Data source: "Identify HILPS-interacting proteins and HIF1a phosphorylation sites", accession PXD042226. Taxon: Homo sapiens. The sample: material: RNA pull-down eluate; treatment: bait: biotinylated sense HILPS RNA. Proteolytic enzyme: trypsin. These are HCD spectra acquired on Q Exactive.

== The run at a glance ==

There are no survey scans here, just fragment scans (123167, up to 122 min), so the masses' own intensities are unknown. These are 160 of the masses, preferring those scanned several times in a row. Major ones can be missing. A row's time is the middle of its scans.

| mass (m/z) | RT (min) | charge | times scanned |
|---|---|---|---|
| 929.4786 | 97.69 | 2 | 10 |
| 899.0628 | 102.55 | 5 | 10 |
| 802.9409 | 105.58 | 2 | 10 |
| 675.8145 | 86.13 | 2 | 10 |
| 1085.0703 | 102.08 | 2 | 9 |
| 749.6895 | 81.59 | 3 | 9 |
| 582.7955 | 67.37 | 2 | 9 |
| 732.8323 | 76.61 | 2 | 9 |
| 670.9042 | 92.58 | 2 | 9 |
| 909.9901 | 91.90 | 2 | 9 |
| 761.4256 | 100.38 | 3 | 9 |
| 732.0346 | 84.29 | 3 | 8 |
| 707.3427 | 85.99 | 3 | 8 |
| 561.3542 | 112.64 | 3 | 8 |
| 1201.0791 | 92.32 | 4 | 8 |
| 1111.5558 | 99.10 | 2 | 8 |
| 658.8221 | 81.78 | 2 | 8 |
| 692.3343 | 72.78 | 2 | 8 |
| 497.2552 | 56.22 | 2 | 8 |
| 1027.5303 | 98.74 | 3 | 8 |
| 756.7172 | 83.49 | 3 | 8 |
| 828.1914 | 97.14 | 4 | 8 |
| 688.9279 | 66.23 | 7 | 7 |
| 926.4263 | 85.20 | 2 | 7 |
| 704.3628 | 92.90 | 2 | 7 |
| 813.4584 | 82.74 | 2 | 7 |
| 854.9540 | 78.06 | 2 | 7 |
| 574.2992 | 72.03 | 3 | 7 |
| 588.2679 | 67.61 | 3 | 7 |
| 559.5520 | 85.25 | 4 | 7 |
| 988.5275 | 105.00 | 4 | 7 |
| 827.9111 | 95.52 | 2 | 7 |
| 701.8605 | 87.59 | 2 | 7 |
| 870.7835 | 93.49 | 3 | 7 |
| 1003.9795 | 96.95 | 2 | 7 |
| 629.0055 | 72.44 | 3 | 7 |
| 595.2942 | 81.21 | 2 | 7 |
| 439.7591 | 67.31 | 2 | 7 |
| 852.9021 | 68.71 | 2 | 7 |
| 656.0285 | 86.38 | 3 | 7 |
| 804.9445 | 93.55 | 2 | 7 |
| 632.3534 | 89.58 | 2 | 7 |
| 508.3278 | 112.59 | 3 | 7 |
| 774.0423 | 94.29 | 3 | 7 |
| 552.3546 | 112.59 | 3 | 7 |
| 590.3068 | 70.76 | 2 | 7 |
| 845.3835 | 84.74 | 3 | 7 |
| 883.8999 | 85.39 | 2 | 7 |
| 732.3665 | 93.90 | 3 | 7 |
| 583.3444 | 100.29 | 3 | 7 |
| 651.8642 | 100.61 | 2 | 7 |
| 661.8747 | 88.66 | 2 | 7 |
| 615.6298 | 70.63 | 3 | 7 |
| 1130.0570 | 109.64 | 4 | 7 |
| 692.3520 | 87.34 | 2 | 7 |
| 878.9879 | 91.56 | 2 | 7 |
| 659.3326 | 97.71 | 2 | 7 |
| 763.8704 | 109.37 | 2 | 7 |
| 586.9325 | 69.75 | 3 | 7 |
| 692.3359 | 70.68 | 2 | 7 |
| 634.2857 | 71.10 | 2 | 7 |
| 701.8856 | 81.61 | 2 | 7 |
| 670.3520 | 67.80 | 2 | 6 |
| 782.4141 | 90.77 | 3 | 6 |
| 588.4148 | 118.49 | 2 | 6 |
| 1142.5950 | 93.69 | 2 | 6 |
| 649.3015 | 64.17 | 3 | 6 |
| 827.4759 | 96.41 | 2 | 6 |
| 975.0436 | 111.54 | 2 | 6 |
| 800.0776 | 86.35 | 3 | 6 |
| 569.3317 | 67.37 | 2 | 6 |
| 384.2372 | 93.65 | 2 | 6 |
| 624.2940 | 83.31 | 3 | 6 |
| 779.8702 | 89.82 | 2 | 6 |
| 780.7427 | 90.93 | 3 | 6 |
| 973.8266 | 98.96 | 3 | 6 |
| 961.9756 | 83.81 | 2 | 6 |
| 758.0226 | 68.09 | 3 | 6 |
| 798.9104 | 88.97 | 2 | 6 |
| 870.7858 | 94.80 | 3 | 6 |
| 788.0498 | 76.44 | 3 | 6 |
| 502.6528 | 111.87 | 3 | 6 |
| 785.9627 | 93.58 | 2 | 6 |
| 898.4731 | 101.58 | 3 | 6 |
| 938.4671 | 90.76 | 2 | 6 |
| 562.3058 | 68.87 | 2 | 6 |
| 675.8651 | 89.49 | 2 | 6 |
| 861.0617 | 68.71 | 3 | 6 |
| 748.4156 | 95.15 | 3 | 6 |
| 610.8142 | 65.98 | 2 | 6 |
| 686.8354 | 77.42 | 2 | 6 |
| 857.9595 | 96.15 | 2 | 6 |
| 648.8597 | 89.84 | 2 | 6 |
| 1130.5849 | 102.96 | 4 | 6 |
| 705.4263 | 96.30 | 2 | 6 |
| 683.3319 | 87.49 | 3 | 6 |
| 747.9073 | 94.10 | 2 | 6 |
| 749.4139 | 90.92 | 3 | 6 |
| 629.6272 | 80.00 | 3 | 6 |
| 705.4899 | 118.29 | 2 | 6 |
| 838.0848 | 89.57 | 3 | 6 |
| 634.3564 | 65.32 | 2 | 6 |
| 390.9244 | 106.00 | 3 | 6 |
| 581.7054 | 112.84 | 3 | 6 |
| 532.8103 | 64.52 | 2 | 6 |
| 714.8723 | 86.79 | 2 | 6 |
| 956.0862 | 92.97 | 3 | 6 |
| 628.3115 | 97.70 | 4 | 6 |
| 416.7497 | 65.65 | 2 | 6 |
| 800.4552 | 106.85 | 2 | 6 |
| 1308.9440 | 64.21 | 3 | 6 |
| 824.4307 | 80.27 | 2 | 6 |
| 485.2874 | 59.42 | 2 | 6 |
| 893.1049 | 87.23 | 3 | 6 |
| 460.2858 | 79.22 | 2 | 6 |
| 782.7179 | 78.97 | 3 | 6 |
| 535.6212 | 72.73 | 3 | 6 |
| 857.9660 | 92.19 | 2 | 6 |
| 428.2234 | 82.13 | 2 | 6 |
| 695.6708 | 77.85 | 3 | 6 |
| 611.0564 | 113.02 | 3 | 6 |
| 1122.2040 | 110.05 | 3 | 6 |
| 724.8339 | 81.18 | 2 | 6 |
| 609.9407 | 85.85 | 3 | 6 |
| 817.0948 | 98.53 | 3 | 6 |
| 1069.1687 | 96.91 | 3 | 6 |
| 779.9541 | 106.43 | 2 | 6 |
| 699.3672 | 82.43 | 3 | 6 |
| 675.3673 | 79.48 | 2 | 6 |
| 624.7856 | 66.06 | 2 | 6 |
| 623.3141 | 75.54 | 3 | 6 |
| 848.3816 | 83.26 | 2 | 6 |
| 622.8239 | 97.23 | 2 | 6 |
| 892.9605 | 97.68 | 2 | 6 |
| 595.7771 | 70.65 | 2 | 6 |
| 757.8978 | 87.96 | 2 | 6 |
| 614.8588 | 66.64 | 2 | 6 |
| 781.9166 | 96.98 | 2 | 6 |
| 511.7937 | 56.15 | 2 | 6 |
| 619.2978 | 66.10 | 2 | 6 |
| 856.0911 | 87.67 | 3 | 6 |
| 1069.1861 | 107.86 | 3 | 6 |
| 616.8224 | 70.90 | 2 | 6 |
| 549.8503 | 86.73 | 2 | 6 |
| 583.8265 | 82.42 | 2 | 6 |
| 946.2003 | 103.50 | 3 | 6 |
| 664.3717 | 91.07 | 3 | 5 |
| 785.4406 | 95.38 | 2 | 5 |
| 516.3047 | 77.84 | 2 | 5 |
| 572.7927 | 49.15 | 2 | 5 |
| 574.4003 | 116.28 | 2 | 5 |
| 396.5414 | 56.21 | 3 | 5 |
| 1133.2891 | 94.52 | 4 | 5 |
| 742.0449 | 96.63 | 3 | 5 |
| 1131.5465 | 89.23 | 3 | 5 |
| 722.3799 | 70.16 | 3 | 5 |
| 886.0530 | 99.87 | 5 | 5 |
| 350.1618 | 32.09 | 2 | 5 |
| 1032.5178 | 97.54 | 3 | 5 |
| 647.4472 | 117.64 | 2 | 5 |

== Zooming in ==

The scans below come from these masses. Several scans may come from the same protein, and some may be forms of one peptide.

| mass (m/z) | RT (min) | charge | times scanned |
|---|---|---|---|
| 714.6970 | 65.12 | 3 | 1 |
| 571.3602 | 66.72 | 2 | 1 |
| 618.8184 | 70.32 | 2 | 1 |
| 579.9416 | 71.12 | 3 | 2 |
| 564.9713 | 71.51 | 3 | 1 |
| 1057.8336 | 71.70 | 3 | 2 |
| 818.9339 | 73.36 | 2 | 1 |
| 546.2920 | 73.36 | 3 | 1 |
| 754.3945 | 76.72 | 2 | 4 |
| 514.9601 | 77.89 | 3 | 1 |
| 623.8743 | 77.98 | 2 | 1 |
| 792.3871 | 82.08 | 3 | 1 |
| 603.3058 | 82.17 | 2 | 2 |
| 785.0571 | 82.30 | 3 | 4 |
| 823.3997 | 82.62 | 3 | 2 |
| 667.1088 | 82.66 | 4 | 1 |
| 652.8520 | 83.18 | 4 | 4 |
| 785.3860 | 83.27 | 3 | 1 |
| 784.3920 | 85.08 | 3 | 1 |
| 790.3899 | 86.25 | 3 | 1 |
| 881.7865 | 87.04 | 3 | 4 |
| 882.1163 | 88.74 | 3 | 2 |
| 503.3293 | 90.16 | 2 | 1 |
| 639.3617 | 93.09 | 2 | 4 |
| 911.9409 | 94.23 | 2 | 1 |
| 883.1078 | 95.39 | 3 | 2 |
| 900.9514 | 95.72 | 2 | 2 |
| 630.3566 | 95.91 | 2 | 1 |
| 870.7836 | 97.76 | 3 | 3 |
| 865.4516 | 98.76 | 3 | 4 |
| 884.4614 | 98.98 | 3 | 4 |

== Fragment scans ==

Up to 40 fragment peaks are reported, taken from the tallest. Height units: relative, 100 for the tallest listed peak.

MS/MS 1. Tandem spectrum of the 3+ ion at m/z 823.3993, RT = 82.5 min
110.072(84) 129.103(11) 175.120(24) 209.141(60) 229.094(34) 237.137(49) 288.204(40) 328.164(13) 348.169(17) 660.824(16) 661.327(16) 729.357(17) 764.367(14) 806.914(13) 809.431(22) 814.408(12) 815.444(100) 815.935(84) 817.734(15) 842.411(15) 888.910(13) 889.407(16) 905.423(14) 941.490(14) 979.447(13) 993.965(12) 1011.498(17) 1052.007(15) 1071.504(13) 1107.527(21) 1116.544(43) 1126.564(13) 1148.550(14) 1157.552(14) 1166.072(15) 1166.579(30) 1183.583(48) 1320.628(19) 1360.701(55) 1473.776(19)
Labelled peaks: y6 at 842.41; y7 at 941.49; y9 at 1126.56; y10 at 1183.58; y11 at 1320.63; y11(2+) at 660.82; y12(2+) at 729.36; y15(2+) at 888.91; y18(2+) at 1052.01; y19(2+) at 1116.54; y20(2+) at 1166.07; b2 at 237.14; b9 at 1011.50; b10 at 1148.55; b14(2+) at 764.37; y5-H2O at 661.33; y10-NH3 at 1166.58; y17-NH3(2+) at 993.97; y19-H2O(2+) at 1107.53; y20-NH3(2+) at 1157.55; b3-H2O at 348.17; a2 at 209.14; p-NH3(3+) at 817.73; imm H at 110.07; y15(2+) iso1 at 889.41
Peptide: HVEVQVFGDHHGNAVYLFERD
Certainty: confident
Close rivals: n/a

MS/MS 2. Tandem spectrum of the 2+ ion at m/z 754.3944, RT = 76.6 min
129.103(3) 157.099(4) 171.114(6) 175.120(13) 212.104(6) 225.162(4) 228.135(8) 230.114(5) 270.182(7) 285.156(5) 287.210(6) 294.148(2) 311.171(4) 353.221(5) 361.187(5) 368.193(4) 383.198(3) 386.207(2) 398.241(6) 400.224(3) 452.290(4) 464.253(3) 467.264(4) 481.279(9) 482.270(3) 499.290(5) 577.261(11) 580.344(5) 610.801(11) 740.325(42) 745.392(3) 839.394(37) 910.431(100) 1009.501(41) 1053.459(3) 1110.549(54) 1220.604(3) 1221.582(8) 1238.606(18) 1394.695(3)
Labelled peaks: y1 at 175.12; y3 at 361.19; y5 at 577.26; y6 at 740.33; y7 at 839.39; y8 at 910.43; y9 at 1009.50; y10 at 1110.55; y11 at 1238.61; y13 at 1394.70; b2 at 171.11; b3 at 270.18; b4 at 398.24; b5 at 499.29; y11-H2O at 1220.60; y11-NH3 at 1221.58; y11-H2O(2+) at 610.80; b5-H2O at 481.28; b6-H2O at 580.34; p-H2O(2+) at 745.39; internal GV-CO at 129.10; internal GV at 157.10; internal QT-H2O at 212.10; internal VQ at 228.14; internal QT at 230.11; internal GVQ at 285.16; internal GVQT at 386.21; internal QTVA at 400.22
Peptide: LGVQTVAVYSEADR
Certainty: confident
Close rivals: n/a

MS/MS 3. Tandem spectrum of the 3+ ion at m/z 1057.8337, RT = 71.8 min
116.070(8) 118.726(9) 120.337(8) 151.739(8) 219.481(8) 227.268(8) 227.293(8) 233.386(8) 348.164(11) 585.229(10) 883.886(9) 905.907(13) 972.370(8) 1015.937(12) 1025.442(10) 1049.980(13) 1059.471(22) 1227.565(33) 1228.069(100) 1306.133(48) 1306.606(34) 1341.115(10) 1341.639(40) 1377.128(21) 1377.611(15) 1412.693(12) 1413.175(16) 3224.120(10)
Labelled peaks: y15(2+) at 905.91; y17(2+) at 1015.94; y21(2+) at 1228.07; y23(2+) at 1306.13; y24(2+) at 1341.64; y26(2+) at 1412.69; b3 at 348.16; y10-NH3 at 1227.57
Peptide: SIM[+15.9949]AAAGVPVVEGYHGEDQSDQ[+0.9840]C[+57.0215]LKEHAR
Certainty: unlikely
Close rivals: SIM[+15.9949]AAAGVPVVEGYHGEDQ[+0.9840]SDQC[+57.0215]LKEHAR - unlikely

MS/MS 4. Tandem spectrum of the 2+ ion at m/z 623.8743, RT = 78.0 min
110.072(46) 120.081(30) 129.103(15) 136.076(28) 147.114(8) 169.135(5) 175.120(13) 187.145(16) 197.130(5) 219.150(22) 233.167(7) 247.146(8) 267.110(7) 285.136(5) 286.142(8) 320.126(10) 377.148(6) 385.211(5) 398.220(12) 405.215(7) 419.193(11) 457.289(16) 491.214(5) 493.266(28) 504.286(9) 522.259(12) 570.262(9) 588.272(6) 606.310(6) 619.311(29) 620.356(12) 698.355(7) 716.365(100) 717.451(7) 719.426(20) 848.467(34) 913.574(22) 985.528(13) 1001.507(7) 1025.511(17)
Labelled peaks: y1 at 175.12; y6 at 717.45; y8 at 913.57; y8(2+) at 457.29; imm Y at 136.08
Peptide: IGYPVMIKAVR
Certainty: probable
Close rivals: n/a
Probably mixed in: VFDGIPPPYDK, charge 2, m/z 624.32; its peaks: y1 at 147.11; b2 at 247.15; b4 at 419.19; y4 at 522.26; y5 at 619.31; y6 at 716.37

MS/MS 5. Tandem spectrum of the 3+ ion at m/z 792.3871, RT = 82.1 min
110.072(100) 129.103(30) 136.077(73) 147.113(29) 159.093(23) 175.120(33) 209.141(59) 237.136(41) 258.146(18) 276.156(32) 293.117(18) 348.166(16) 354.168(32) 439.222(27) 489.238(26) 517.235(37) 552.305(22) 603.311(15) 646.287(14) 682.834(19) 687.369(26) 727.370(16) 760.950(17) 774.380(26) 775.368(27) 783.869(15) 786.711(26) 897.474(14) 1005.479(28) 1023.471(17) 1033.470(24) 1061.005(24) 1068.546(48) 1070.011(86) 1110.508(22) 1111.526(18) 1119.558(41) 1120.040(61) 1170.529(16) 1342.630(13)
Labelled peaks: y1 at 175.12; y5 at 727.37; y7 at 897.47; y9 at 1068.55; y10(2+) at 603.31; y17(2+) at 1005.48; y18(2+) at 1070.01; y19(2+) at 1119.56; b2 at 237.14; b9 at 1033.47; b9(2+) at 517.24; b10 at 1170.53; y18-H2O(2+) at 1061.01; b3-H2O at 348.17; a2 at 209.14; p-NH3(3+) at 786.71; imm H at 110.07; imm Y at 136.08
Peptide: HVEVQVFGDHHGNAVYLFER with a sodium ion in place of a proton (+21.982 Da); the site is not settled
Certainty: possible
Close rivals: n/a

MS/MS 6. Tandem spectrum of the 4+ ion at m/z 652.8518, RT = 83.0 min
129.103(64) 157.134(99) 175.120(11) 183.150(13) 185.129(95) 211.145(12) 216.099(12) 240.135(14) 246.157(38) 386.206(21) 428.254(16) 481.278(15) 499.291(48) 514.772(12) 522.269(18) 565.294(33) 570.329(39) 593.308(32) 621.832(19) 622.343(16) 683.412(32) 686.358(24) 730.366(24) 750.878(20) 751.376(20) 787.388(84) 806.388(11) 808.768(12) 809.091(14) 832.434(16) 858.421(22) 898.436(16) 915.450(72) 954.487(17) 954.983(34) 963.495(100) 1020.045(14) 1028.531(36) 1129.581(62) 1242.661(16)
Labelled peaks: y1 at 175.12; y2 at 246.16; y4 at 522.27; y5 at 593.31; y6 at 730.37; y7 at 787.39; y8 at 915.45; y9 at 1028.53; y9(2+) at 514.77; y10 at 1129.58; y10(2+) at 565.29; y11 at 1242.66; y11(2+) at 621.83; y12(2+) at 686.36; y13(2+) at 750.88; y15(2+) at 858.42; y17(2+) at 963.50; y18(2+) at 1020.05; y22(3+) at 808.77; y23(3+) at 832.43; b2 at 185.13; b6 at 570.33; b7 at 683.41; y14-NH3(2+) at 806.39; y17-H2O(2+) at 954.49; y17-NH3(2+) at 954.98; a2 at 157.13; internal IP-CO at 183.15; internal IP at 211.15; internal SQ at 216.10; internal AGEK at 386.21; internal GEKI at 428.25; y13(2+) iso1 at 751.38
Peptide: IAAGEKIPLSQEEITLQGHAFEAR
Certainty: confident
Close rivals: n/a

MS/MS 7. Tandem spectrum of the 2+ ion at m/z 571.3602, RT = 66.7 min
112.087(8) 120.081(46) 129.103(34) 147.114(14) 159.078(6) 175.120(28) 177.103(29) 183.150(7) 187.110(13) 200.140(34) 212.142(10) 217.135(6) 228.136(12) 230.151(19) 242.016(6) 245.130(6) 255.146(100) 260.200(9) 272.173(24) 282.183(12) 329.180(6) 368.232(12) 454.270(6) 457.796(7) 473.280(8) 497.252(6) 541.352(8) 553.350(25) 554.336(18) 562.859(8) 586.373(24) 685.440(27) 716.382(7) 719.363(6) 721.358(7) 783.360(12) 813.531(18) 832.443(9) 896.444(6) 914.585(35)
Labelled peaks: y1 at 175.12; y5 at 586.37; y6 at 685.44; y7 at 813.53; y8 at 914.59; y8(2+) at 457.80; b2 at 228.14; a2 at 200.14; imm R-NH3 at 112.09
Peptide: NITKVLIANR
Certainty: confident
Close rivals: n/a

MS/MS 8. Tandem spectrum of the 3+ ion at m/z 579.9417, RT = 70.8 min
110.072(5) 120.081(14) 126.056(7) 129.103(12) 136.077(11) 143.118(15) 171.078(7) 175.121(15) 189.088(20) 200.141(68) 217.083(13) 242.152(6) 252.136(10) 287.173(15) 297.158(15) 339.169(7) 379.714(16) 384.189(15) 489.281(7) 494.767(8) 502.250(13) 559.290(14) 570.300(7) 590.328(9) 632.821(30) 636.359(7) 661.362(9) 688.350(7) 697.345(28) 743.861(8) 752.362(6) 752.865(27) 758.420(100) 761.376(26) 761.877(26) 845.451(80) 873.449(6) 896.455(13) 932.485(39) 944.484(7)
Labelled peaks: y1 at 175.12; y8(2+) at 494.77; y9(2+) at 559.29; y10(2+) at 632.82; y11(2+) at 697.35; y12(2+) at 761.38; b2 at 217.08; y12-H2O(2+) at 752.36; y12-NH3(2+) at 752.87; a2 at 189.09; imm F at 120.08; y12(2+) iso1 at 761.88
Peptide: SEQEFQ[+0.9840]EQLESARR
Certainty: probable
Close rivals: SEQEFQEQ[+0.9840]LESARR - unlikely

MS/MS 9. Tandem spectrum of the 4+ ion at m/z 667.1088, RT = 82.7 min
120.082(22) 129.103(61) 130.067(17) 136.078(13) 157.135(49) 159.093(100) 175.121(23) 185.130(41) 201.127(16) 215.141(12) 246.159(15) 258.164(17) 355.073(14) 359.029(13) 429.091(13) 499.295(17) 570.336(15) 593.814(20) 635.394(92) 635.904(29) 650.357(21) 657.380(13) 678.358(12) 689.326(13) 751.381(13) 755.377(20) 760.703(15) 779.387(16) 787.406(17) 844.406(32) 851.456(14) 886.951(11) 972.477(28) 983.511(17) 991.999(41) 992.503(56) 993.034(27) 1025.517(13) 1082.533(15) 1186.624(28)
Labelled peaks: y1 at 175.12; y2 at 246.16; y6 at 787.41; y7 at 844.41; y8 at 972.48; y10 at 1186.62; y10(2+) at 593.81; y11(2+) at 650.36; y13(2+) at 779.39; y15(2+) at 886.95; y17(2+) at 992.00; y23(3+) at 851.46; b2 at 185.13; b6 at 570.34; y17-NH3(2+) at 983.51; a2 at 157.14; imm F at 120.08; y17(2+) iso1 at 992.50
Peptide: IAAGEKIPLSQEEITLQGH[+57.0215]AFEAR
Certainty: unlikely
Close rivals: IAAGEKIPLSQEEITLQGHAFE[+57.0215]AR - unlikely

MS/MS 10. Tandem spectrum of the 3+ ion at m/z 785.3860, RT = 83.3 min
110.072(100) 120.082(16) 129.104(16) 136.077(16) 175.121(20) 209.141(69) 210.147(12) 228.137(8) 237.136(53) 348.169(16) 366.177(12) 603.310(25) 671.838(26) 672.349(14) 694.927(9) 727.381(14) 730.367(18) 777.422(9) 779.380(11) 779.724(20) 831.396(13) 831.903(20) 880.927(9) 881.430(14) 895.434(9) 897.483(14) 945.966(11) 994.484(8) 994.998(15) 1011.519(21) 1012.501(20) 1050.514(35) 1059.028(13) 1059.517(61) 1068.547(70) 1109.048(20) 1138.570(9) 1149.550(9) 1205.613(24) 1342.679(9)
Against scan 1, the neutral mass is about 114.04 Da lighter. The peaks in common include that scan's b2. Shifted by that mass, divided by the ion's charge: scan 1's y18(2+) to 995.00 (y17(2+) here), y19(2+) to 1059.52 (y18(2+) here), y20(2+) to 1109.05 (y19(2+) here).
Labelled peaks: y1 at 175.12; y5 at 727.38; y7 at 897.48; y8 at 1011.52; y9 at 1068.55; y10 at 1205.61; y10(2+) at 603.31; y11 at 1342.68; y11(2+) at 671.84; y14(2+) at 831.40; y15(2+) at 880.93; y17(2+) at 995.00; y18(2+) at 1059.52; y19(2+) at 1109.05; b2 at 237.14; b3 at 366.18; b10 at 1149.55; y8-NH3 at 994.48; y18-H2O(2+) at 1050.51; b3-H2O at 348.17; a2 at 209.14; p-H2O(3+) at 779.38; imm H at 110.07; imm F at 120.08; imm Y at 136.08; a2 iso1 at 210.15; y14(2+) iso1 at 831.90; y15(2+) iso1 at 881.43
Peptide: HVEVQ[+0.9840]VFGDHHGNAVYLFER
Certainty: probable
Close rivals: n/a

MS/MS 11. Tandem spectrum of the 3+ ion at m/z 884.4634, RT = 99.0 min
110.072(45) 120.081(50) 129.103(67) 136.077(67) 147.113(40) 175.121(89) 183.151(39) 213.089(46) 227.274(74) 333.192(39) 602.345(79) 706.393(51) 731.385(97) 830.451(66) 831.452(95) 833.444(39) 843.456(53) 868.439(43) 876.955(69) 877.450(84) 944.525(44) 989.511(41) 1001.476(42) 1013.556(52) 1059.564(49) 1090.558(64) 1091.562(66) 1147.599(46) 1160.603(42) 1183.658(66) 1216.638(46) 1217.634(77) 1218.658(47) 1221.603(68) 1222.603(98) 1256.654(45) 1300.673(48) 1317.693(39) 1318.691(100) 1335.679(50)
Labelled peaks: y1 at 175.12; y4 at 602.35; y5 at 731.39; y6 at 830.45; y10 at 1216.64; y11 at 1317.69; y18(2+) at 1091.56; b9 at 1090.56; b10 at 1221.60; y11-NH3 at 1300.67; imm H at 110.07; b10 iso1 at 1222.60
Peptide: LQVEH[+57.0215]PVTEMITGTDLVEWQLR
Certainty: unlikely
Close rivals: LQVEHPVTE[+57.0215]MITGTDLVEWQLR - unlikely; [+57.0215]-LQVEHPVTEMITGTDLVEWQLR - unlikely

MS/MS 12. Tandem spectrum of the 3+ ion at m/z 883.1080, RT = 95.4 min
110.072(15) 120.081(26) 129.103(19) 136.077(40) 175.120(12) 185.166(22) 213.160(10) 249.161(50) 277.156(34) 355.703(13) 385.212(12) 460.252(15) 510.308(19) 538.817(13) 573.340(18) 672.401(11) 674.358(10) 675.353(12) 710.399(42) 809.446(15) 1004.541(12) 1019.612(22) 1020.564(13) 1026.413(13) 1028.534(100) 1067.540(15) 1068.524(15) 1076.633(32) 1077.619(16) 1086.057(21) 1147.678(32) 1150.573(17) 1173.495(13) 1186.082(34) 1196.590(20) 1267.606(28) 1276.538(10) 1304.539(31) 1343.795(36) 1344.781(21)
Labelled peaks: y1 at 175.12; y4 at 460.25; y5 at 573.34; y6 at 710.40; y6(2+) at 355.70; y9 at 1019.61; y9(2+) at 510.31; y10 at 1076.63; y10(2+) at 538.82; y11 at 1147.68; y13 at 1343.80; y13(2+) at 672.40; y20(2+) at 1086.06; y21(2+) at 1150.57; y22(2+) at 1186.08; y23(2+) at 1267.61; b2 at 277.16; b9 at 1026.41; b10 at 1173.50; b11 at 1304.54; a2 at 249.16; a11 at 1276.54; internal LV-CO at 185.17; internal LV at 213.16; imm H at 110.07; imm F at 120.08; imm Y at 136.08
Peptide: IYAEDPSNNFMPVAGPLVHLSTPR and a sodium ion in place of a proton (+21.982 Da), position not fixed by the fragments
Certainty: probable
Close rivals: n/a

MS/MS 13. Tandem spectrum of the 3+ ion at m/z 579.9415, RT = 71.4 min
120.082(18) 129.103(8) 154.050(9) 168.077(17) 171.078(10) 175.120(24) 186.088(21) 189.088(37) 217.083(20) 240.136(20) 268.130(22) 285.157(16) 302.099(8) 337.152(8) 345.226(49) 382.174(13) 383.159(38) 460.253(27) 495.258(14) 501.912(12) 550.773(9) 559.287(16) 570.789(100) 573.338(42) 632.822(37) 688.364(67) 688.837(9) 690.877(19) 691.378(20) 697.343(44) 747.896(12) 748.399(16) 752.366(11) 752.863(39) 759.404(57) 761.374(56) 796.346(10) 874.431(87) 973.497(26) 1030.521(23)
The same precursor as scan 8. A modification may sit on another residue here, which would move the fragments between the two sites. Shared peaks include that scan's b2, y1, y9(2+), y10(2+), y11(2+) and y12(2+).
Labelled peaks: y1 at 175.12; y8(2+) at 495.26; y9(2+) at 559.29; y10(2+) at 632.82; y11(2+) at 697.34; y12(2+) at 761.37; b2 at 217.08; y9-NH3(2+) at 550.77; y12-H2O(2+) at 752.37; y12-NH3(2+) at 752.86; a2 at 189.09; imm F at 120.08
Peptide: SEQEFQEQ[+0.9840]LESARR
Certainty: likely
Close rivals: SEQEFQ[+0.9840]EQLESARR - unlikely

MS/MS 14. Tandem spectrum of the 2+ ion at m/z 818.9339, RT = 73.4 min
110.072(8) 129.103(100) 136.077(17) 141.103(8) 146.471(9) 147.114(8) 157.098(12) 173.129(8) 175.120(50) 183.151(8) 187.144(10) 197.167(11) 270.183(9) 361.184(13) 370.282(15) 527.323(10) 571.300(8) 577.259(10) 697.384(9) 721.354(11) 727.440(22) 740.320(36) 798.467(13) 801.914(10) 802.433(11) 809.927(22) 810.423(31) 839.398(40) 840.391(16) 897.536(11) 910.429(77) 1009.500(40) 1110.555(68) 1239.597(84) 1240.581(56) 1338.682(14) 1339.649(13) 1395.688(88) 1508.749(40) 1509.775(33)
Relative to scan 2, this peptide measures about 129.08 Da heavier. Shared peaks include scan 2's y1, y3, y5, y6, y7, y8, y9 and y10. Moved by the same mass: scan 2's b4 to 527.32 (b5 here).
Labelled peaks: y1 at 175.12; y3 at 361.18; y5 at 577.26; y6 at 740.32; y7 at 839.40; y8 at 910.43; y9 at 1009.50; y10 at 1110.56; y11 at 1239.60; y13 at 1395.69; y14 at 1508.75; b5 at 527.32; b7 at 727.44; b8 at 798.47; b9 at 897.54; p-H2O(2+) at 809.93; p-NH3(2+) at 810.42; internal GV-CO at 129.10; internal GV at 157.10; internal LGV at 270.18; imm Y at 136.08
Peptide: KLGVQ[+0.9840]TVAVYSEADR
Certainty: confident
Close rivals: n/a

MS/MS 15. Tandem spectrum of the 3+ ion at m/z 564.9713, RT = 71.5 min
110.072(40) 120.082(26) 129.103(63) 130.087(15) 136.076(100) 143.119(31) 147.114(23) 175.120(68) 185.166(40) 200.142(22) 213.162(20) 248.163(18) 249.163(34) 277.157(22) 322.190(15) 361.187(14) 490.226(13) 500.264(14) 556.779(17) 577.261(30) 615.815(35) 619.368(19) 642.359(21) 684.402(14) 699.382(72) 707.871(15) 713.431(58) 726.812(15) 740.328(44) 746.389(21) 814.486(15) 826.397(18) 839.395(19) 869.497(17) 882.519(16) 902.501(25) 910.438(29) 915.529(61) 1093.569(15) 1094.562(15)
Labelled peaks: none
Peptide: none found

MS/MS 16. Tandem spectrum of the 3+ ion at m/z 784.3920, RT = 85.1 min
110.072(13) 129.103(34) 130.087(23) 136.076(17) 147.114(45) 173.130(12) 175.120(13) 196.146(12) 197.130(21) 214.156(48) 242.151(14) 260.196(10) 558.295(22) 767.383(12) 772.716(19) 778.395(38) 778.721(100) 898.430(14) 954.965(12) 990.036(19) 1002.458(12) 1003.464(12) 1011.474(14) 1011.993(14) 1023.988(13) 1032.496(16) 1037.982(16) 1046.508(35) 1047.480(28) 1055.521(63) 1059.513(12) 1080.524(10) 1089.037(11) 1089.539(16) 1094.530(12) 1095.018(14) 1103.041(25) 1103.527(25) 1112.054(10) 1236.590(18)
Labelled peaks: y1 at 147.11; y2 at 260.20; y10(2+) at 558.30; y16(2+) at 898.43; y17(2+) at 954.97; y18(2+) at 1011.99; y19(2+) at 1055.52; y20(2+) at 1112.05; b2 at 242.15; b11 at 1236.59; b19(2+) at 1046.51; b20(2+) at 1103.04; y1-H2O at 129.10; y1-NH3 at 130.09; y18-NH3(2+) at 1003.46; y20-NH3(2+) at 1103.53; b18-NH3(2+) at 1002.46; b19-NH3(2+) at 1037.98; b20-NH3(2+) at 1094.53; a2 at 214.16; p-H2O(3+) at 778.40; p-NH3(3+) at 778.72
Peptide: QISNLQQSISDAEQRGENALK with a sodium ion in place of a proton (+21.982 Da); the site is not settled
Certainty: possible
Close rivals: n/a

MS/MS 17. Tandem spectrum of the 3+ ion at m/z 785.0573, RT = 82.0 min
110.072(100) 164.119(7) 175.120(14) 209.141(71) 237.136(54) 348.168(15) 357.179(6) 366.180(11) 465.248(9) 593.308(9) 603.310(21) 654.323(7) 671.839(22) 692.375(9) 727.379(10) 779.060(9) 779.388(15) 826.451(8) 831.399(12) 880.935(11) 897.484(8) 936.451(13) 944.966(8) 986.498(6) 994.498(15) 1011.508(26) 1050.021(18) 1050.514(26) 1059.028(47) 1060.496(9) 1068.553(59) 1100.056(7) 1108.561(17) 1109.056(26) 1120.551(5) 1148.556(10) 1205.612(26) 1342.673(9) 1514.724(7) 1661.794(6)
Relative to scan 10, this peptide measures about 0.99 Da lighter. The peaks in common include scan 10's y7, y9, y10, y10(2+), y11, y11(2+), y14(2+) and y15(2+). Moved by the same mass, divided by the ion's charge: that scan's b10 to 1148.56, y17(2+) to 994.50, y18(2+) to 1059.03, y19(2+) to 1108.56.
Labelled peaks: y1 at 175.12; y5 at 727.38; y6 at 826.45; y7 at 897.48; y9 at 1068.55; y10 at 1205.61; y10(2+) at 603.31; y11 at 1342.67; y11(2+) at 671.84; y13 at 1514.72; y14 at 1661.79; y14(2+) at 831.40; y15(2+) at 880.94; y16(2+) at 944.97; y17(2+) at 994.50; y18(2+) at 1059.03; y19(2+) at 1108.56; b2 at 237.14; b3 at 366.18; b4 at 465.25; b5 at 593.31; b6 at 692.38; b10 at 1148.56; y16-NH3(2+) at 936.45; y18-H2O(2+) at 1050.02; y18-NH3(2+) at 1050.51; b3-H2O at 348.17; a2 at 209.14; p-H2O(3+) at 779.06; p-NH3(3+) at 779.39; internal EVQ at 357.18; imm H at 110.07; y19(2+) iso1 at 1109.06
Peptide: HVEVQVFGDHHGNAVYLFER
Certainty: confident
Close rivals: n/a

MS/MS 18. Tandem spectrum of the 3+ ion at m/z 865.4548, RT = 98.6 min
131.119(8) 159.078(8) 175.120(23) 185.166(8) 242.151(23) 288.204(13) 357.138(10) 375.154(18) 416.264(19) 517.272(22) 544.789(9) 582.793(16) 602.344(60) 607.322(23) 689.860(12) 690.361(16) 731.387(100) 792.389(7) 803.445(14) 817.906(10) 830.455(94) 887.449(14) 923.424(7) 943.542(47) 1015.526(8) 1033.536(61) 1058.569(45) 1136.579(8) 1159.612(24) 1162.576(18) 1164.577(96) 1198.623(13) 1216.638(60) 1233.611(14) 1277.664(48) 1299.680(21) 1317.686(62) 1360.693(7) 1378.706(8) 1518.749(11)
Labelled peaks: y1 at 175.12; y2 at 288.20; y3 at 416.26; y4 at 602.34; y5 at 731.39; y6 at 830.46; y7 at 943.54; y8 at 1058.57; y9 at 1159.61; y10 at 1216.64; y11 at 1317.69; b2 at 242.15; b5 at 607.32; b7 at 803.45; b9 at 1033.54; b9(2+) at 517.27; b10 at 1164.58; b10(2+) at 582.79; b11 at 1277.66; b12 at 1378.71; b12(2+) at 689.86; y10-H2O at 1198.62; y11-H2O at 1299.68; b9-H2O at 1015.53; b12-H2O at 1360.69; a10 at 1136.58; internal TG at 159.08; internal TGTD at 375.15; b12(2+) iso1 at 690.36
Peptide: LQVEHPVTEMITGTDLVEWQLR
Certainty: confident
Close rivals: n/a

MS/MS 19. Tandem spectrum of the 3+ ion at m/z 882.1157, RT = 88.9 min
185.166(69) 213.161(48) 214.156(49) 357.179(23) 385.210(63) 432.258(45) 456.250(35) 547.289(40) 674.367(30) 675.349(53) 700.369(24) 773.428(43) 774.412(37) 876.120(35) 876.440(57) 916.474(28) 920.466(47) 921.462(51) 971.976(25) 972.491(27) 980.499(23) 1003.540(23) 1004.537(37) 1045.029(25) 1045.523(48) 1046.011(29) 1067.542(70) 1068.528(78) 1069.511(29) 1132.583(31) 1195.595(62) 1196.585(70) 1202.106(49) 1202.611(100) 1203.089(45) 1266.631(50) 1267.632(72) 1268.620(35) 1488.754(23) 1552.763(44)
Labelled peaks: y17(2+) at 916.47; y18(2+) at 980.50; y19(2+) at 1045.03; y22(2+) at 1202.11; y18-NH3(2+) at 971.98; b12-H2O at 1268.62; a2 at 214.16; p-H2O(3+) at 876.12; p-NH3(3+) at 876.44; y19(2+) iso1 at 1045.52; y22(2+) iso1 at 1202.61
Peptide: QISNLQ[+0.9840]QSISDAEQRGENALKDAK
Certainty: possible
Close rivals: QISN[+0.9840]LQQSISDAEQRGENALKDAK - unlikely

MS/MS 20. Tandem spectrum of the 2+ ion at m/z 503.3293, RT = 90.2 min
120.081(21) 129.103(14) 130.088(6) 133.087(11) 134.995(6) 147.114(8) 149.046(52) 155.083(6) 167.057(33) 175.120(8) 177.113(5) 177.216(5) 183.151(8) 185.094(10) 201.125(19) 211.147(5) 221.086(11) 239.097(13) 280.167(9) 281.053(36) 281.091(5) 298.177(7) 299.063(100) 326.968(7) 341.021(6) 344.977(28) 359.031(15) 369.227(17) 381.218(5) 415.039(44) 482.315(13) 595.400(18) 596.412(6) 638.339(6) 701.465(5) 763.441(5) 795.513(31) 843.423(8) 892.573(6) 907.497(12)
Labelled peaks: y1 at 175.12; y3 at 369.23; y4 at 482.32; y5 at 595.40; y7 at 795.51; y8 at 892.57; b2 at 211.15; b3 at 298.18; b3-H2O at 280.17; a2 at 183.15
Peptide: LPSLLLPPR
Certainty: confident
Close rivals: n/a

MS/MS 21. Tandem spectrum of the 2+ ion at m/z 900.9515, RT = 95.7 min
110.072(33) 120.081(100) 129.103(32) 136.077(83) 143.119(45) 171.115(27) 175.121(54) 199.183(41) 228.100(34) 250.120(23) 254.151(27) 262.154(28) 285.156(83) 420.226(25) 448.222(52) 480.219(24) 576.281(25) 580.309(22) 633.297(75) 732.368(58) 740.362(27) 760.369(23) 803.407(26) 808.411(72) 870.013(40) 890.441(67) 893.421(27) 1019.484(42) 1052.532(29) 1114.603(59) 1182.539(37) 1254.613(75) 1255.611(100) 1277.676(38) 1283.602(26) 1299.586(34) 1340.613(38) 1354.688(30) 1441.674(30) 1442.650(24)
Labelled peaks: y4 at 480.22; y6 at 740.36; y12 at 1254.61; b2 at 171.12; b3 at 285.16; b4 at 448.22; b8 at 732.37; y1-H2O at 129.10; y5-NH3 at 576.28; a2 at 143.12; a4 at 420.23; imm F at 120.08; imm Y at 136.08; y12 iso1 at 1255.61
Peptide: AVNYVGAGTVEFIMDSK
Certainty: probable
Close rivals: n/a

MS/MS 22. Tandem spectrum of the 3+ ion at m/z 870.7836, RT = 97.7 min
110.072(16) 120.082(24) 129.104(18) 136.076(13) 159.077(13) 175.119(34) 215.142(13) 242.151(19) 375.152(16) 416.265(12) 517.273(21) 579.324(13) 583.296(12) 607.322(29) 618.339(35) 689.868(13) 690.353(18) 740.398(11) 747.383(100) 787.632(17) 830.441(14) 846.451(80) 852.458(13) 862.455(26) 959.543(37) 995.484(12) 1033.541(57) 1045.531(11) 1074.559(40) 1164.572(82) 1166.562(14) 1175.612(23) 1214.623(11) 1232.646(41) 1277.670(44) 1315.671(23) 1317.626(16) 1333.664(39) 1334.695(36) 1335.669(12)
Relative to scan 18, the neutral mass is about 15.99 Da heavier. Recurring here: scan 18's b5, b9, b9(2+), b10, b11, b12(2+), y1 and y3. Shifted by that mass: scan 18's y4 to 618.34, y5 to 747.38, y6 to 846.45, y7 to 959.54, y8 to 1074.56.
Labelled peaks: y1 at 175.12; y3 at 416.27; y4 at 618.34; y5 at 747.38; y6 at 846.45; y7 at 959.54; y8 at 1074.56; y9 at 1175.61; y10 at 1232.65; y11 at 1333.66; b2 at 242.15; b5 at 607.32; b9 at 1033.54; b9(2+) at 517.27; b10 at 1164.57; b11 at 1277.67; b12(2+) at 689.87; y10-H2O at 1214.62; y11-H2O at 1315.67; internal TG at 159.08; internal IT at 215.14; internal TGTD at 375.15; imm H at 110.07
Peptide: LQVEHPVTEMITGTDLVEW[+15.9949]QLR
Certainty: probable
Close rivals: n/a

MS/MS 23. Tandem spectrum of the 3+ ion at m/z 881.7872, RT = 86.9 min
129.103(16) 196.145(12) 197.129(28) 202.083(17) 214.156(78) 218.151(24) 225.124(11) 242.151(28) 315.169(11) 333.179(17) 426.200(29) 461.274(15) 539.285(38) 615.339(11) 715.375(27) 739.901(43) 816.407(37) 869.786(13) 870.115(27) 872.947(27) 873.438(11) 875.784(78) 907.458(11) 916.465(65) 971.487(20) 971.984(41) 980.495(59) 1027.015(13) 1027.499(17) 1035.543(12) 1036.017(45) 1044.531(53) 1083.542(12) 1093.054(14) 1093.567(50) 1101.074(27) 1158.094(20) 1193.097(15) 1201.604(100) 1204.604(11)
Labelled peaks: y2 at 218.15; y3 at 333.18; y4 at 461.27; y11(2+) at 615.34; y13(2+) at 715.38; y15(2+) at 816.41; y16(2+) at 872.95; y17(2+) at 916.47; y18(2+) at 980.50; y19(2+) at 1044.53; y20(2+) at 1101.07; y21(2+) at 1158.09; y22(2+) at 1201.60; b2 at 242.15; y1-H2O at 129.10; y3-H2O at 315.17; y17-H2O(2+) at 907.46; y18-H2O(2+) at 971.49; y18-NH3(2+) at 971.98; y19-NH3(2+) at 1036.02; y22-NH3(2+) at 1193.10; b2-NH3 at 225.12; b4-NH3 at 426.20; b5-NH3 at 539.29; b22-H2O(2+) at 1204.60; a2 at 214.16; p-H2O(3+) at 875.78; internal SN at 202.08
Peptide: QISNLQQSISDAEQRGENALKDAK
Certainty: confident
Close rivals: n/a

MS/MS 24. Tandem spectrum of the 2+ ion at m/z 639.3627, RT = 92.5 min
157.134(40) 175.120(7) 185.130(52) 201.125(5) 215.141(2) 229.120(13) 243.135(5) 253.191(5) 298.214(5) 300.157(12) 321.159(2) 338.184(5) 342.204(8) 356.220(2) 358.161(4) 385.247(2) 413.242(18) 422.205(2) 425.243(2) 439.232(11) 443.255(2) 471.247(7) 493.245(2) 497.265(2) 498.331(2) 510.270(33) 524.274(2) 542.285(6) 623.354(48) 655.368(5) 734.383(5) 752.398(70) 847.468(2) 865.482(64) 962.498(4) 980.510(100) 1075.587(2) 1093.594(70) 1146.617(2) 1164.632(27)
Labelled peaks: y1 at 175.12; y2 at 338.18; y3 at 439.23; y4 at 510.27; y5 at 623.35; y6 at 752.40; y7 at 865.48; y8 at 980.51; y9 at 1093.59; y10 at 1164.63; b2 at 185.13; b3 at 298.21; b4 at 413.24; b6 at 655.37; y2-NH3 at 321.16; y3-NH3 at 422.21; y4-NH3 at 493.25; y6-H2O at 734.38; y7-H2O at 847.47; y8-H2O at 962.50; y9-H2O at 1075.59; y10-H2O at 1146.62; a2 at 157.13; a4 at 385.25; internal LD-CO at 201.13; internal IE-CO at 215.14; internal LD at 229.12; internal IE at 243.14; internal ALD at 300.16; internal LDI at 342.20; internal IEI at 356.22; internal DIE at 358.16; internal LDIE at 471.25
Peptide: LALDIEIATYR
Certainty: possible
Close rivals: LALDLEIATYR - possible

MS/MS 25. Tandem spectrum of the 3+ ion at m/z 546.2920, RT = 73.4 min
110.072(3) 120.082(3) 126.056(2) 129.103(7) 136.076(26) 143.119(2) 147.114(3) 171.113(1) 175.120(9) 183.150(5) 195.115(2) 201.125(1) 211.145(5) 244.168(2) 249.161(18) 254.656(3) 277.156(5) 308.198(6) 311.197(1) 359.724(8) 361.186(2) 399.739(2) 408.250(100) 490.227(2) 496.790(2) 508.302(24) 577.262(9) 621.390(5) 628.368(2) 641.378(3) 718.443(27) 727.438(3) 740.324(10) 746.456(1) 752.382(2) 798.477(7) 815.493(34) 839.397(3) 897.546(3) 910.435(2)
The same neutral mass as scan 14, in a different charge state and at about the same time. The peaks in common include scan 14's b8, b9, y1, y3, y5, y6, y7 and y8.
Labelled peaks: y1 at 175.12; y3 at 361.19; y4 at 490.23; y5 at 577.26; y6 at 740.32; y7 at 839.40; y8 at 910.44; b6 at 628.37; b7 at 727.44; b8 at 798.48; b8(2+) at 399.74; b9 at 897.55; imm Y at 136.08
Peptide: KLGVQ[+0.9840]TVAVYSEADR
Certainty: probable
Close rivals: n/a

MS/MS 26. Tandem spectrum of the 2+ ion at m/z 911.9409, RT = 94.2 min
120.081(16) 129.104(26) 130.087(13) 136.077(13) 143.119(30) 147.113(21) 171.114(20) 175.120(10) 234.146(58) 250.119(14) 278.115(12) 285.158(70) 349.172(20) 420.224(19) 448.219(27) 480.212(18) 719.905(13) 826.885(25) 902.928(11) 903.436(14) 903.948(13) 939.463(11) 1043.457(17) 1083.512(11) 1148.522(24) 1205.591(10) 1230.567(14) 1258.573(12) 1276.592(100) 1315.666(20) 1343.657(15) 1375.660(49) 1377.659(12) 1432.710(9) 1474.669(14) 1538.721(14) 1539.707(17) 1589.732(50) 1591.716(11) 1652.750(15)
Compared with scan 21, the neutral mass is about 21.98 Da heavier. The peaks in common include that scan's b2, b3, b4 and y4. Moved by the same mass: scan 21's y12 to 1276.59.
Labelled peaks: y1 at 147.11; y2 at 234.15; y3 at 349.17; y4 at 480.21; y10 at 1148.52; y12 at 1276.59; y13 at 1375.66; y14 at 1538.72; y15 at 1652.75; y15(2+) at 826.89; b2 at 171.11; b3 at 285.16; b4 at 448.22; b11 at 1083.51; b12 at 1230.57; b13 at 1343.66; b15 at 1589.73; y1-H2O at 129.10; y1-NH3 at 130.09; y12-H2O at 1258.57; a2 at 143.12; a4 at 420.22; a13 at 1315.67; p-H2O(2+) at 902.93; p-NH3(2+) at 903.44; internal NY-CO at 250.12; internal NY at 278.12; imm F at 120.08; imm Y at 136.08
Peptide: AVNYVGAGTVEFIMDSK, carrying a sodium ion in place of a proton (+21.982 Da) at an undetermined site
Certainty: probable
Close rivals: n/a

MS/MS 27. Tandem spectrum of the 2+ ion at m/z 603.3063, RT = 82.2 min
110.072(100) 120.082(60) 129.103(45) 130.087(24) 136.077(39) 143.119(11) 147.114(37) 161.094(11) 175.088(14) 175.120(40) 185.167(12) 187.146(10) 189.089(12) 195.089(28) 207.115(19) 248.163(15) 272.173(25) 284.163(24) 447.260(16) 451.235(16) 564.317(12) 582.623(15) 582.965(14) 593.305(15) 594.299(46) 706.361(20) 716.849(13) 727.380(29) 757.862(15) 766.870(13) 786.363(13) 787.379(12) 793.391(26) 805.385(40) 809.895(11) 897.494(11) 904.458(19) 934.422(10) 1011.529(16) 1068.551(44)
Compared with scan 17, this peptide measures about 1147.55 Da lighter. The peaks in common include scan 17's y1, y5, y7 and y9.
Labelled peaks: y1 at 175.12; y3 at 451.24; y4 at 564.32; y5 at 727.38; y7 at 897.49; y8 at 1011.53; y9 at 1068.55; b2 at 195.09; p-H2O(2+) at 594.30; internal AVYL at 447.26; imm H at 110.07; imm F at 120.08; imm Y at 136.08
Peptide: HGNAVYLFER
Certainty: confident
Close rivals: n/a

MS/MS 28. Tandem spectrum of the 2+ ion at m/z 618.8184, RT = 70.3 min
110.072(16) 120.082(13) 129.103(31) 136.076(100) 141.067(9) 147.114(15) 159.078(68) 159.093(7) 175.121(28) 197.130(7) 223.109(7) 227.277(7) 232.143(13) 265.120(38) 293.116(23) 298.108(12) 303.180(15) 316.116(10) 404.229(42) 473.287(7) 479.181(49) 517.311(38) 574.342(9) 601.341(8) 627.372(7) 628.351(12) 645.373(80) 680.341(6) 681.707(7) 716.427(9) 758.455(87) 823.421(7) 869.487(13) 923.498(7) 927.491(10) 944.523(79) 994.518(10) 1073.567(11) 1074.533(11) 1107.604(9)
Labelled peaks: y1 at 175.12; y2 at 232.14; y3 at 303.18; y4 at 404.23; y5 at 517.31; y6 at 645.37; y7 at 758.46; y8 at 944.52; y9 at 1073.57; b2 at 293.12; b3 at 479.18; y6-NH3 at 628.35; y8-NH3 at 927.49; a2 at 265.12; internal EE[+57.0215] at 316.12; imm Y at 136.08
Peptide: YEE[+57.0215]LQITAGR
Certainty: probable
Close rivals: n/a

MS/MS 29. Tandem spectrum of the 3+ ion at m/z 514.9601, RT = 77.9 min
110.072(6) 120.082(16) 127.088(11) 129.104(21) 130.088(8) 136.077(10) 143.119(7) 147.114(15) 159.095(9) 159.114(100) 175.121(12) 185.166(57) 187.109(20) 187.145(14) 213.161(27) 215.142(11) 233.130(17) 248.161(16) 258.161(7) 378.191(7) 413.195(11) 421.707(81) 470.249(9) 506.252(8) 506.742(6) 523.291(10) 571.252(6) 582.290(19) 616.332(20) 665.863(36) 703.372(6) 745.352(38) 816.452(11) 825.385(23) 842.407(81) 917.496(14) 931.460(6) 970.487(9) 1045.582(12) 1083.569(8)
Labelled peaks: y1 at 147.11; y2 at 248.16; y10 at 1045.58; y10(2+) at 523.29; y11(2+) at 616.33; y12(2+) at 665.86; b2 at 213.16; y1-H2O at 129.10; y1-NH3 at 130.09; a2 at 185.17; imm W at 159.10
Peptide: LVVWAADRQ[+0.9840]AALTK
Certainty: likely
Close rivals: n/a

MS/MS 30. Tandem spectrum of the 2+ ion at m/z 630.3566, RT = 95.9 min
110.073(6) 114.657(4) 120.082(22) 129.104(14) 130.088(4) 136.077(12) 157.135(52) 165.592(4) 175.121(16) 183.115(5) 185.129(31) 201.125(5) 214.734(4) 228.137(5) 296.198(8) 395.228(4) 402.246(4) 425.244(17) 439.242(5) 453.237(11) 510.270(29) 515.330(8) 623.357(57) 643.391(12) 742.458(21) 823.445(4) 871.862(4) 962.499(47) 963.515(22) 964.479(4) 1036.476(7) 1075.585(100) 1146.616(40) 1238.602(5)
Labelled peaks: y1 at 175.12; y4 at 510.27; y5 at 623.36; y8 at 962.50; y9 at 1075.59; y10 at 1146.62; b2 at 185.13; b4 at 395.23; a2 at 157.14; internal LD[-18.0106]LE at 453.24; imm Y at 136.08
Peptide: LALD[-18.0106]LEIATYR
Certainty: likely
Close rivals: LALD[-18.0106]IEIATYR - unlikely

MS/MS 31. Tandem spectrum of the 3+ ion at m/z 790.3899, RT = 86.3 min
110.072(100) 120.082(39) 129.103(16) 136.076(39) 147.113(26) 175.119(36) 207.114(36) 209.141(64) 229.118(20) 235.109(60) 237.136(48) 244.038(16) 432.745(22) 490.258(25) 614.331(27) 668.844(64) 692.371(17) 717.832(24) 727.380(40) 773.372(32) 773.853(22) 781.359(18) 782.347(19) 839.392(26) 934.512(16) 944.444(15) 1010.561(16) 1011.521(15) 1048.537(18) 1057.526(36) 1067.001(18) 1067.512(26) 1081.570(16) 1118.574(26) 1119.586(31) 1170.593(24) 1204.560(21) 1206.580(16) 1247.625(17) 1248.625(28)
Labelled peaks: y1 at 175.12; y5 at 727.38; y8 at 1011.52; y14(2+) at 839.39; y18(2+) at 1067.00; b2 at 237.14; b6 at 692.37; y10-NH3 at 1204.56; y16-NH3(2+) at 944.44; a2 at 209.14; internal VE at 229.12; imm H at 110.07; imm F at 120.08; imm Y at 136.08
Peptide: HVEVQVFGDHH[+15.9949]GNAVYLFER
Certainty: unlikely
Close rivals: HVEVQVFGDH[+15.9949]HGNAVYLFER - unlikely

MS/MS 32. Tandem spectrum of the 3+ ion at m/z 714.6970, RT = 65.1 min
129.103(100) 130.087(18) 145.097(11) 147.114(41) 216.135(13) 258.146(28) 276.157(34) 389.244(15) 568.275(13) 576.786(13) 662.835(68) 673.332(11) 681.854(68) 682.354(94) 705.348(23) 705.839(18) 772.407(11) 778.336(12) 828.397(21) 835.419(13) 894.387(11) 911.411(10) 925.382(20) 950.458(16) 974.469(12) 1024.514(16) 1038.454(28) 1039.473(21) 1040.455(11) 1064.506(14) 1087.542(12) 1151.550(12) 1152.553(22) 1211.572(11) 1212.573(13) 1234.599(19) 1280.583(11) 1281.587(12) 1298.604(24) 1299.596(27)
Labelled peaks: b2 at 216.14; b7 at 778.34; b8 at 925.38; b9 at 1038.45; b10 at 1151.55; b11 at 1280.58; b10-CH4SO at 1087.54; b11 iso1 at 1281.59
Peptide: KSFNDDAM[+15.9949]LIEKFVDTPR
Certainty: probable
Close rivals: n/a

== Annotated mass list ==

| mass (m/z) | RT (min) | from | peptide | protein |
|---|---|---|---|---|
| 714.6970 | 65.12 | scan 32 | KSFNDDAM[+15.9949]LIEKFVDTPR | MCCC1 |
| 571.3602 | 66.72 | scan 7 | NITKVLIANR | MCCC1 |
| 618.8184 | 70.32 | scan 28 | YEE[+57.0215]LQITAGR | KRT1 (or a close relative), a contaminant |
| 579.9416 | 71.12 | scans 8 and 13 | SEQEFQ[+0.9840]EQLESARR (site uncertain) | MCCC1 |
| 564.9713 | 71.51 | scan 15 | unlabelled | - |
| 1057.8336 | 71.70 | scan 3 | SIM[+15.9949]AAAGVPVVEGYHGEDQSDQ[+0.9840]C[+57.0215]LKEHAR (only a guess) | MCCC1, if the peptide is right |
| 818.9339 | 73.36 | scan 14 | KLGVQ[+0.9840]TVAVYSEADR | MCCC1 |
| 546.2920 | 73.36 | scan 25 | KLGVQ[+0.9840]TVAVYSEADR | MCCC1 |
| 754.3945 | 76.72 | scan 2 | LGVQTVAVYSEADR | MCCC1 |
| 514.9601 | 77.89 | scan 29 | LVVWAADRQ[+0.9840]AALTK (uncertain) | MCCC1, if the peptide is right |
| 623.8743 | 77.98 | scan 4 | IGYPVMIKAVR | MCCC1 |
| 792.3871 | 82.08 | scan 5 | HVEVQVFGDHHGNAVYLFER + a sodium ion in place of a proton (+21.982 Da) (site open) (only a guess) | MCCC1, if the peptide is right |
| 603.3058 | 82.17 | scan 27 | HGNAVYLFER | MCCC1 |
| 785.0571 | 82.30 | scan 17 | HVEVQVFGDHHGNAVYLFER | MCCC1 |
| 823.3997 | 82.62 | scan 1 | HVEVQVFGDHHGNAVYLFERD | MCCC1 |
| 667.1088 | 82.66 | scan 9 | IAAGEKIPLSQEEITLQGH[+57.0215]AFEAR (only a guess) | MCCC1, if the peptide is right |
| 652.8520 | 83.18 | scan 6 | IAAGEKIPLSQEEITLQGHAFEAR | MCCC1 |
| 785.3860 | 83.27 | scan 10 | HVEVQ[+0.9840]VFGDHHGNAVYLFER | MCCC1 |
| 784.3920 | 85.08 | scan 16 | QISNLQQSISDAEQRGENALK, carrying a sodium ion in place of a proton (+21.982 Da) at an undetermined site (only a guess) | KRT1 (or a close relative), a contaminant, if the peptide is right |
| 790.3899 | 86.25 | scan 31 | HVEVQVFGDHH[+15.9949]GNAVYLFER (only a guess) | MCCC1, if the peptide is right |
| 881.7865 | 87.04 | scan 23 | QISNLQQSISDAEQRGENALKDAK | KRT1 (or a close relative), a contaminant |
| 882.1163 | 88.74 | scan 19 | QISNLQ[+0.9840]QSISDAEQRGENALKDAK (only a guess) | KRT1 (or a close relative), a contaminant, if the peptide is right |
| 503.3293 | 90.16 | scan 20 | LPSLLLPPR | MCCC1 |
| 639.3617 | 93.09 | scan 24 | LALDIEIATYR (I or L uncertain) | KRT1 (or a close relative), a contaminant |
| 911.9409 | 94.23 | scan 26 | AVNYVGAGTVEFIMDSK plus a sodium ion in place of a proton (+21.982 Da), site not determined | MCCC1 |
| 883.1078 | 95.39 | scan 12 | IYAEDPSNNFMPVAGPLVHLSTPR + a sodium ion in place of a proton (+21.982 Da) (site open) | MCCC1 |
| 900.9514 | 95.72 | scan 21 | AVNYVGAGTVEFIMDSK | MCCC1 |
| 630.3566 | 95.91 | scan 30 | LALD[-18.0106]LEIATYR (I or L uncertain) | KRT1 (or a close relative), a contaminant |
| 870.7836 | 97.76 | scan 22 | LQVEHPVTEMITGTDLVEW[+15.9949]QLR | MCCC1 |
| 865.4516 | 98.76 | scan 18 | LQVEHPVTEMITGTDLVEWQLR | MCCC1 |
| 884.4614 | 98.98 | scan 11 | LQVEH[+57.0215]PVTEMITGTDLVEWQLR (only a guess) | MCCC1, if the peptide is right |

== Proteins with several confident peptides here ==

- Scans 1, 2, 4, 6, 7, 8, 10, 12, 14, 17, 18, 20, 21, 22, 25, 26, 27 and 32: 14 peptides of Methylcrotonoyl-CoA carboxylase subunit alpha, mitochondrial (MCCC1, Q96RQ3). These scans cover residues 22-30, 48-57, 70-84, 198-208, 220-233, 237-275, 312-328 and 340-409 of its 725 residues. Scans 3, 5, 9, 11, 13, 29 and 31 may belong here too.
- Scans 23, 24, 28 and 30: 4 peptides of Keratin, type II cytoskeletal 1 (KRT1, P04264), a common contaminant. These scans cover residues 377-386, 418-441 and 473-483 of its 644 residues. 3 of the peptides could also come from a close relative. Scans 16 and 19 may belong here too.